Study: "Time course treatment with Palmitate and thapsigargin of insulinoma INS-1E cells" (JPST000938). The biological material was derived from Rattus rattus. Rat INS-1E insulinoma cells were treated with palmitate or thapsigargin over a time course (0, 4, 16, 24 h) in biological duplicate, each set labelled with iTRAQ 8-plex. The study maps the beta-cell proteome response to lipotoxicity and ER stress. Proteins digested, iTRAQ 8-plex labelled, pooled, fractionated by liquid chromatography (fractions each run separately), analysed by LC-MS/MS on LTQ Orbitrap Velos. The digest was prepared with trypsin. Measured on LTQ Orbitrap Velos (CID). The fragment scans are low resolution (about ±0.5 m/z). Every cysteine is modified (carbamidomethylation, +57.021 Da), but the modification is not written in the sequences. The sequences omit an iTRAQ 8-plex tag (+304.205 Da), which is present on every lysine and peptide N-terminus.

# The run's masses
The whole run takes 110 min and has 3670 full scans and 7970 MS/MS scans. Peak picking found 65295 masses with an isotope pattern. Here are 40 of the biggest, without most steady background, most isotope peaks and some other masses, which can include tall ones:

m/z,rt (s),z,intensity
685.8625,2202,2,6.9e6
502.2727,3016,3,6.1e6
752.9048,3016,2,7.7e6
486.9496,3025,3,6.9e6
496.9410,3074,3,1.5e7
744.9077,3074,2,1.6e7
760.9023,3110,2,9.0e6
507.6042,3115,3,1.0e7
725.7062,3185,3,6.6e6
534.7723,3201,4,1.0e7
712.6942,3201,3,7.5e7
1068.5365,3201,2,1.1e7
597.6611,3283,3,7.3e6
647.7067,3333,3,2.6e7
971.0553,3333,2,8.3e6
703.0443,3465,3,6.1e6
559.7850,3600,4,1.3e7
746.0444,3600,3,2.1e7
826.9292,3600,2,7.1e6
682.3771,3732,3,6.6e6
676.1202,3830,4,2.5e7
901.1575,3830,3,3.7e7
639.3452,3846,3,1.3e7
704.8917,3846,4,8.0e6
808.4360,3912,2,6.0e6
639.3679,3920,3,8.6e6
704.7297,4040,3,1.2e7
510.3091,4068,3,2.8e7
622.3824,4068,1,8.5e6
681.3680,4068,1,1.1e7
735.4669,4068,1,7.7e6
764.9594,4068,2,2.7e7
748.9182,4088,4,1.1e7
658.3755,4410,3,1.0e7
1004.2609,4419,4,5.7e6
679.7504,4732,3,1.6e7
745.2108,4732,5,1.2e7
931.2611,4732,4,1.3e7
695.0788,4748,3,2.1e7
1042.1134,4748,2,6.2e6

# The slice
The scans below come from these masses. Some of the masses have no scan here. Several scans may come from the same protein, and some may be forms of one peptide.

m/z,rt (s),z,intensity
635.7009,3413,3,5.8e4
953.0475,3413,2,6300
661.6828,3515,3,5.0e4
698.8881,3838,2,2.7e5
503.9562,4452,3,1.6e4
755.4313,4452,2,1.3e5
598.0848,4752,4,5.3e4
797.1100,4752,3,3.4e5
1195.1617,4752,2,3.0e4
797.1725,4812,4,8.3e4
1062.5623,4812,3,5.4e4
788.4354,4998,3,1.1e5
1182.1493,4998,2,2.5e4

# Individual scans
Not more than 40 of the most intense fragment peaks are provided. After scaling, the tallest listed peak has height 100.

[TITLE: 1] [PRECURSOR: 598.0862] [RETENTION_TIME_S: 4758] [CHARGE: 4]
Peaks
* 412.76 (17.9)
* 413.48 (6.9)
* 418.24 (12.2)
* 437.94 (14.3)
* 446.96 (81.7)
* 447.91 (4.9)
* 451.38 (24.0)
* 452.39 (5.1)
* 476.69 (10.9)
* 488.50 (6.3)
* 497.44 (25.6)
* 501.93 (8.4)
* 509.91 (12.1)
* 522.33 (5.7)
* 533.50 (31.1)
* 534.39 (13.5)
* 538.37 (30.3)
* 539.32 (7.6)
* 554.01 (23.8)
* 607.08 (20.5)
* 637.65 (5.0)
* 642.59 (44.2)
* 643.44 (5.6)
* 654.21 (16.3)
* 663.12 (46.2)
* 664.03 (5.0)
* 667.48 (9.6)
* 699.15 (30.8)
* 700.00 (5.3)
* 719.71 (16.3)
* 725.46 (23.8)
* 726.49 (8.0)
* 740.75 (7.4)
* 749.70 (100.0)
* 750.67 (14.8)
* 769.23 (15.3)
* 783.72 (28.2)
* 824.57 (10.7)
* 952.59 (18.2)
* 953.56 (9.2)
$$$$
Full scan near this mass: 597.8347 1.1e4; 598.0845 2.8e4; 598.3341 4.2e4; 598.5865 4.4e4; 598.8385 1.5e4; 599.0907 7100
Candidates:
* AYDAVQLFALTGPAESK 99%
Protein: Guanine nucleotide-binding protein G(z) subunit alpha (Gnaz, P19627, Rattus norvegicus)
Peak annotations: y1+ 451.38; y2+ 538.37; y3+ 667.48; y6++ 446.96; y7++ 497.44; y8++ 554.01; y10++ 663.12; y11++ 719.71; y12++ 783.72; b4+ 725.46; b6+ 952.59; b7++ 533.50; b8++ 607.08; b9++ 642.59; b10++ 699.15; b11++ 749.70; b12-H2O++ 769.23; y1+ isotope 452.39; b4+ isotope 726.49; b6+ isotope 953.56

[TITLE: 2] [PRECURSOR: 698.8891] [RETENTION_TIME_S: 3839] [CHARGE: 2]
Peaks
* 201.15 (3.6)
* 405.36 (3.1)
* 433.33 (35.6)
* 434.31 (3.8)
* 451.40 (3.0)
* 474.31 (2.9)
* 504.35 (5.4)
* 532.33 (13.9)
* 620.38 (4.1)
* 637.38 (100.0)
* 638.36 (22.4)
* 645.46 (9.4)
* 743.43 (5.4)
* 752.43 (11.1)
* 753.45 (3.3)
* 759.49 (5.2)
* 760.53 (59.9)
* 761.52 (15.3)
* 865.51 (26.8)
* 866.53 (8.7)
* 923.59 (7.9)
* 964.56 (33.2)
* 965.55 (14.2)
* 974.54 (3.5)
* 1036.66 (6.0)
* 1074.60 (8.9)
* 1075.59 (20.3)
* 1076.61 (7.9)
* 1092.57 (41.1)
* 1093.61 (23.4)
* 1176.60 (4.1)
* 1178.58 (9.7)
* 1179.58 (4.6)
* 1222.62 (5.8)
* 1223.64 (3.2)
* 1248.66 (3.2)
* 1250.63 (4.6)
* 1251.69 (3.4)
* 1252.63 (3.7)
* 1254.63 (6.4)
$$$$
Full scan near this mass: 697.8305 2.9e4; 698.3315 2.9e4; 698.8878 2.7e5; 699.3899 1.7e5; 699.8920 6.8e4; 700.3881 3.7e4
Candidates:
* QVLDYLGER 99%
Protein: DNA-directed RNA polymerase I subunit RPA2 (Polr1b, O54888, Rattus norvegicus)
Peak annotations: y4+ 474.31; y5+ 637.38; y6+ 752.43; y7+ 865.51; y8+ 964.56; b1+ 433.33; b2+ 532.33; b3+ 645.46; b4+ 760.53; b5+ 923.59; b6+ 1036.66; b8+ 1222.62; y5-NH3+ 620.38; b4-NH3+ 743.43; b7-H2O+ 1075.59; a1+ 405.36; a2+ 504.35; b1+ isotope 434.31; y5+ isotope 638.36; y6+ isotope 753.45; b4+ isotope 761.52; y7+ isotope 866.53; y8+ isotope 965.55; b8+ isotope 1223.64

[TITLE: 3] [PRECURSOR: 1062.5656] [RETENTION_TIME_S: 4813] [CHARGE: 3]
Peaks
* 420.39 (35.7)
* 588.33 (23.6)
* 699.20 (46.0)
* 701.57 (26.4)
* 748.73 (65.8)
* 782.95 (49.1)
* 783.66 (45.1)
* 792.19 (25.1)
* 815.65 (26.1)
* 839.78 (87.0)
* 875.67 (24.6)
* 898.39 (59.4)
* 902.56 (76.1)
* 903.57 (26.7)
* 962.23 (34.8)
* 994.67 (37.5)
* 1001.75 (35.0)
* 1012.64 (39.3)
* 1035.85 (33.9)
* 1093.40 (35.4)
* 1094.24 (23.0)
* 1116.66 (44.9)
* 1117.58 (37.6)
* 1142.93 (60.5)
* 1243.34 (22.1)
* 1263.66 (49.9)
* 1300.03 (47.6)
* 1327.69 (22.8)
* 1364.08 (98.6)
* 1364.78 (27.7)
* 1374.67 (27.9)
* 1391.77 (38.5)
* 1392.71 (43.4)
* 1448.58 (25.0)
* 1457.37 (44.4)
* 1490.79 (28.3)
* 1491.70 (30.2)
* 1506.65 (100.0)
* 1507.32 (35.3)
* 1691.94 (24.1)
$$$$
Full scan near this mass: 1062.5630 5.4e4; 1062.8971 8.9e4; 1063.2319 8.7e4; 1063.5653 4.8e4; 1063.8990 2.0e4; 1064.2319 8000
Candidates:
* DALLASHPSAEVSIVQM(ox)DVSNLQSVVR 99%
Protein: 3-keto-steroid reductase/17-beta-hydroxysteroid dehydrogenase 7 (Hsd17b7, Q62904, Rattus norvegicus)
Peak annotations: y5+ 588.33; y6+ 701.57; y7+ 815.65; y8+ 902.56; y9+ 1001.75; y10+ 1116.66; y11+ 1263.66; y12+ 1391.77; y13+ 1490.79; b1+ 420.39; b6+ 875.67; b7+ 1012.64; b11++ 699.20; b12++ 748.73; b13++ 792.19; b15++ 898.39; b16++ 962.23; b17++ 1035.85; b18++ 1093.40; b19++ 1142.93; b21++ 1243.34; b22++ 1300.03; b23++ 1364.08; b26++ 1506.65; b7-H2O+ 994.67; b13-H2O++ 782.95; b25-NH3++ 1448.58; y12-NH3+ or y26-H2O++ 1374.67; y8+ isotope 903.57; y10+ isotope 1117.58; y13+ isotope 1491.70

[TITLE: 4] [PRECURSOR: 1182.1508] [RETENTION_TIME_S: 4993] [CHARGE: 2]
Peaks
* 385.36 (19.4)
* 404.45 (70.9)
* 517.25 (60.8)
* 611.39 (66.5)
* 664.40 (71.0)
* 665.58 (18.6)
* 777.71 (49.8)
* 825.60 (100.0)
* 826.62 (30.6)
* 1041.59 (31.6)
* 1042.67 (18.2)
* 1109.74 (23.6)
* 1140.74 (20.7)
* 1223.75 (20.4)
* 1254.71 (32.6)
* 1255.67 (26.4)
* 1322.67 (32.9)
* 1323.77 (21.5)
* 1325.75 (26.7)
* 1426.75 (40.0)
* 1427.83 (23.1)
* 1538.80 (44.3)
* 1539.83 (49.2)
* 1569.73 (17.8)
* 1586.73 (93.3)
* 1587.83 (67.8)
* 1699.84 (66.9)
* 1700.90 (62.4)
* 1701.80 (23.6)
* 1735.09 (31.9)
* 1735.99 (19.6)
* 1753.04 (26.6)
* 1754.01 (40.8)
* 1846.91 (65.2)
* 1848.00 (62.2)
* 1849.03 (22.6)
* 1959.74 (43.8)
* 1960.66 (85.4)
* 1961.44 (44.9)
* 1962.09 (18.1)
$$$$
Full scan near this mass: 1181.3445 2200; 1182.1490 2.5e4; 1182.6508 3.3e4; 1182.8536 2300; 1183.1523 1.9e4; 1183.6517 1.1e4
Candidates:
* VLFICTANVTDTIPEPLR 99%
Protein: Lon protease homolog, mitochondrial (Lonp1, Q924S5, Rattus norvegicus)
Peak annotations: y3+ 385.36; y5+ 611.39; y7+ 825.60; y9+ 1041.59; y10+ 1140.74; y11+ 1254.71; y12+ 1325.75; y13+ 1426.75; y14+ 1586.73; y15+ 1699.84; y16+ 1846.91; y17+ 1959.74; b1+ 404.45; b2+ 517.25; b3+ 664.40; b4+ 777.71; b7+ 1109.74; b8+ 1223.75; b9+ 1322.67; b11+ 1538.80; b13+ 1753.04; y14-NH3+ 1569.73; b15-NH3+ 1962.09; b3+ isotope 665.58; y7+ isotope 826.62; y9+ isotope 1042.67; y11+ isotope 1255.67; b9+ isotope 1323.77; y13+ isotope 1427.83; b11+ isotope 1539.83; y14+ isotope 1587.83; y15+ isotope 1700.90; y16+ isotope 1848.00

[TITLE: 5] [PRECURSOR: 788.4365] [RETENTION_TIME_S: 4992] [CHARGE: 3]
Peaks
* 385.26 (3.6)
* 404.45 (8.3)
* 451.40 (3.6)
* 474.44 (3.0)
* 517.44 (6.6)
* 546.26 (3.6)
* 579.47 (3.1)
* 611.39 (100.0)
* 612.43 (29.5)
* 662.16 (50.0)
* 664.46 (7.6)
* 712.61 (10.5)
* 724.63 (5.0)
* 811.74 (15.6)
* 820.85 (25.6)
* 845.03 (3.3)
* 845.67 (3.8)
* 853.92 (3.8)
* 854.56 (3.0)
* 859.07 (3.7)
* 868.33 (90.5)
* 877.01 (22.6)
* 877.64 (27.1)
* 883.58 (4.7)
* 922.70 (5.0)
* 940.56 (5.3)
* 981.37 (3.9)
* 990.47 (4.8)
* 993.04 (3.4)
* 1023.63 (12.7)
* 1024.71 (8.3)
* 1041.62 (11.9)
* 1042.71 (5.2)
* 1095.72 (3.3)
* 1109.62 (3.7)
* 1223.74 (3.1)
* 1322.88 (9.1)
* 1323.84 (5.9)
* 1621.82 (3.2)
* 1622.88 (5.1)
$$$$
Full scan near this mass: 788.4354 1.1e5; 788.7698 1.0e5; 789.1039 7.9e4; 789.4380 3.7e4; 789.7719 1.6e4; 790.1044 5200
The same neutral mass as scan 4, in a different charge state and at about the same time. The peaks in common include scan 4's b2+, b3+, b7+, b8+, b9+, y3+, y5+ and y9+.
Candidates:
* VLFICTANVTDTIPEPLR 99%
Protein: Lon protease homolog, mitochondrial (Lonp1, Q924S5, Rattus norvegicus)
Peak annotations: y3+ 385.26; y5+ 611.39; y6+ 724.63; y8+ 940.56; y9+ 1041.62; b1+ 404.45; b2+ 517.44; b3+ 664.46; b7+ 1109.62; b8+ 1223.74; b9+ 1322.88; b9++ 662.16; b10++ 712.61; b12++ 820.85; b13++ 877.01; y8-H2O+ 922.70; y9-H2O+ 1023.63; b12-H2O+ 1621.82; b12-NH3+ 1622.88; b12-H2O++ 811.74; b13-H2O++ 868.33; y5+ isotope 612.43; y9-H2O+ isotope 1024.71; y9+ isotope 1042.71; b9+ isotope 1323.84

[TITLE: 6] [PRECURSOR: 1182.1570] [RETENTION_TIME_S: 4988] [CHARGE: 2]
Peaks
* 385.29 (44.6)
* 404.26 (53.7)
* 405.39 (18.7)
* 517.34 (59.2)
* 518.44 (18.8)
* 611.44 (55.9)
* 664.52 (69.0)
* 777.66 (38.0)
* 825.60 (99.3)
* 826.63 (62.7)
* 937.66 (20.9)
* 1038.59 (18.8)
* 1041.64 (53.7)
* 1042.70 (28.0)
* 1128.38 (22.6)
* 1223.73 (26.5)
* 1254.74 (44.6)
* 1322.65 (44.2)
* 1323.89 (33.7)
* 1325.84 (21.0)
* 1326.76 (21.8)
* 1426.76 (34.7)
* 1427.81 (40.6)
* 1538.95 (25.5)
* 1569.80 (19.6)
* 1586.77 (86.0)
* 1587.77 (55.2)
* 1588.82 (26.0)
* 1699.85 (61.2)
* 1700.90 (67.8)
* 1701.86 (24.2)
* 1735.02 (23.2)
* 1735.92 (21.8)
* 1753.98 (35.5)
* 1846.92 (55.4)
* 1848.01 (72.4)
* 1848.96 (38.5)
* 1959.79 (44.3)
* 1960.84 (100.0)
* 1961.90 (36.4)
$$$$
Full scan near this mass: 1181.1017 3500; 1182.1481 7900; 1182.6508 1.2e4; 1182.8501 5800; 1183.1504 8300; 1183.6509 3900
The same neutral mass as scan 5, in a different charge state and at about the same time. Recurring here: that scan's b1+, b2+, b3+, b8+, b9+, y3+, y5+ and y9+.
Candidates:
* VLFICTANVTDTIPEPLR 90%
Protein: Lon protease homolog, mitochondrial (Lonp1, Q924S5, Rattus norvegicus)
Peak annotations: y3+ 385.29; y5+ 611.44; y7+ 825.60; y9+ 1041.64; y11+ 1254.74; y12+ 1325.84; y13+ 1426.76; y14+ 1586.77; y15+ 1699.85; y16+ 1846.92; y17+ 1959.79; b1+ 404.26; b2+ 517.34; b3+ 664.52; b4+ 777.66; b5+ 937.66; b6+ 1038.59; b8+ 1223.73; b9+ 1322.65; b11+ 1538.95; y14-NH3+ 1569.80; b13-H2O+ 1735.02; b1+ isotope 405.39; b2+ isotope 518.44; y7+ isotope 826.63; y9+ isotope 1042.70; y12+ isotope 1326.76; y14+ isotope 1587.77; y15+ isotope 1700.90; y16+ isotope 1848.01

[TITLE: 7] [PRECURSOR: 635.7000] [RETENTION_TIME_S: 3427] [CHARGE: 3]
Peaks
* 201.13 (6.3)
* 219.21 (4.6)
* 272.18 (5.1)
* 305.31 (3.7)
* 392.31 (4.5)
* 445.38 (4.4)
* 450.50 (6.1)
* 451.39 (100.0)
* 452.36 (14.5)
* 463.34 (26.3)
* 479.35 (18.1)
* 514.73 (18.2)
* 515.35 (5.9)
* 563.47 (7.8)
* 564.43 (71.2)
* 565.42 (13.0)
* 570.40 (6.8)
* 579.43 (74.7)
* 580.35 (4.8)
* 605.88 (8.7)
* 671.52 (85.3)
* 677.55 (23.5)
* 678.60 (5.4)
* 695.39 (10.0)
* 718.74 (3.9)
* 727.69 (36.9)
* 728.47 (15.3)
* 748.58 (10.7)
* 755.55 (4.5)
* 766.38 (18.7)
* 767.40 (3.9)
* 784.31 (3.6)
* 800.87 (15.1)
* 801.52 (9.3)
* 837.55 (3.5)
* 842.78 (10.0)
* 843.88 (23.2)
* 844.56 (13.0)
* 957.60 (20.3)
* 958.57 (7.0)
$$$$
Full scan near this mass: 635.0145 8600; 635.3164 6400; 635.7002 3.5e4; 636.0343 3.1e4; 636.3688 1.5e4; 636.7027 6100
Candidates:
* SAPPGDGAAEALLK 99%
Protein: Fatty acid desaturase 6 (Fads6, D3ZEE9, Rattus norvegicus)
Peak annotations: y1+ 451.39; y2+ 564.43; y3+ 677.55; y4+ 748.58; b1+ 392.31; b2+ 463.34; b8+ 957.60; b8++ 479.35; b9++ 514.73; b10++ 579.43; b12++ 671.52; b13++ 727.69; b2-H2O+ 445.38; b10-H2O++ 570.40; b11-H2O++ 605.88; a6+ 801.52; y1+ isotope 452.36; y2+ isotope 565.42; y3+ isotope 678.60; b8+ isotope 958.57

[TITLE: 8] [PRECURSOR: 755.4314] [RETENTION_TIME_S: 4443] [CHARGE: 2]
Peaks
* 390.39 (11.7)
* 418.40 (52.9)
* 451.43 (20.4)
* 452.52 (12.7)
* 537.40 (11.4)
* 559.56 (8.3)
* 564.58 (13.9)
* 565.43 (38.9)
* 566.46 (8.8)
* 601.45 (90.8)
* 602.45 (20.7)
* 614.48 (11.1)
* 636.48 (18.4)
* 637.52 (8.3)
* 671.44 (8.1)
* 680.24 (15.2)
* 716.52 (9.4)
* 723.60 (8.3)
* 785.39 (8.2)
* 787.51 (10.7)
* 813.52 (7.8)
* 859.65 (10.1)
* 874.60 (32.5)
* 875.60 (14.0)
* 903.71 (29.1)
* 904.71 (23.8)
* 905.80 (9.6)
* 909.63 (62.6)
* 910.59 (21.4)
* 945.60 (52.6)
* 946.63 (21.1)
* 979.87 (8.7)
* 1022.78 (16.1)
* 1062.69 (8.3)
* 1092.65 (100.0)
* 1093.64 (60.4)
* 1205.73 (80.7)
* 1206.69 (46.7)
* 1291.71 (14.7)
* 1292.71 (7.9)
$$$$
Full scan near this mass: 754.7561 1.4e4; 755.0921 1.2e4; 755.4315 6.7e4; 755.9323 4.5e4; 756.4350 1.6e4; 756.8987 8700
Candidates:
* LFASADIALER 99%
Protein: Gasdermin E (Gsdme, F1MAG0, Rattus norvegicus)
Peak annotations: y5+ 601.45; y6+ 716.52; y7+ 787.51; y8+ 874.60; y9+ 945.60; y10+ 1092.65; b1+ 418.40; b2+ 565.43; b3+ 636.48; b4+ 723.60; b6+ 909.63; b7+ 1022.78; a1+ 390.39; a2+ 537.40; b2+ isotope 566.46; y5+ isotope 602.45; b3+ isotope 637.52; y8+ isotope 875.60; b6+ isotope 910.59; y9+ isotope 946.63

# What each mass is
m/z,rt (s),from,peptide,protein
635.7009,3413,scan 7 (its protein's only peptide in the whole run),SAPPGDGAAEALLK,Fads6 (rests on one peptide)
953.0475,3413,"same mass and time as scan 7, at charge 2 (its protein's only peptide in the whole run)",SAPPGDGAAEALLK,Fads6 (rests on one peptide)
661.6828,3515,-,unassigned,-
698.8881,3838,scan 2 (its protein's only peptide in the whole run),QVLDYLGER,Polr1b (rests on one peptide)
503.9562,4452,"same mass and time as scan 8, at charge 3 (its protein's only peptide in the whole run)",LFASADIALER,Gsdme (rests on one peptide)
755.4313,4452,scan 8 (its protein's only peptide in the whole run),LFASADIALER,Gsdme (rests on one peptide)
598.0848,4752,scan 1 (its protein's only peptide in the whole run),AYDAVQLFALTGPAESK,Gnaz (rests on one peptide)
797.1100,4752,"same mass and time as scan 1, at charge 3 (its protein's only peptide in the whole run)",AYDAVQLFALTGPAESK,Gnaz (rests on one peptide)
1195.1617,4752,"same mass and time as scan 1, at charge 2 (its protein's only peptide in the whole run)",AYDAVQLFALTGPAESK,Gnaz (rests on one peptide)
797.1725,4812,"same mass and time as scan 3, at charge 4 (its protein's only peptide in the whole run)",DALLASHPSAEVSIVQM(ox)DVSNLQSVVR,Hsd17b7 (rests on one peptide)
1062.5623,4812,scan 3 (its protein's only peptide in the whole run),DALLASHPSAEVSIVQM(ox)DVSNLQSVVR,Hsd17b7 (rests on one peptide)
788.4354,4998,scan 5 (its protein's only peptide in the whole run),VLFICTANVTDTIPEPLR,Lonp1 (rests on one peptide)
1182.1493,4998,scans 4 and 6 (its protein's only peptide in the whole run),VLFICTANVTDTIPEPLR,Lonp1 (rests on one peptide)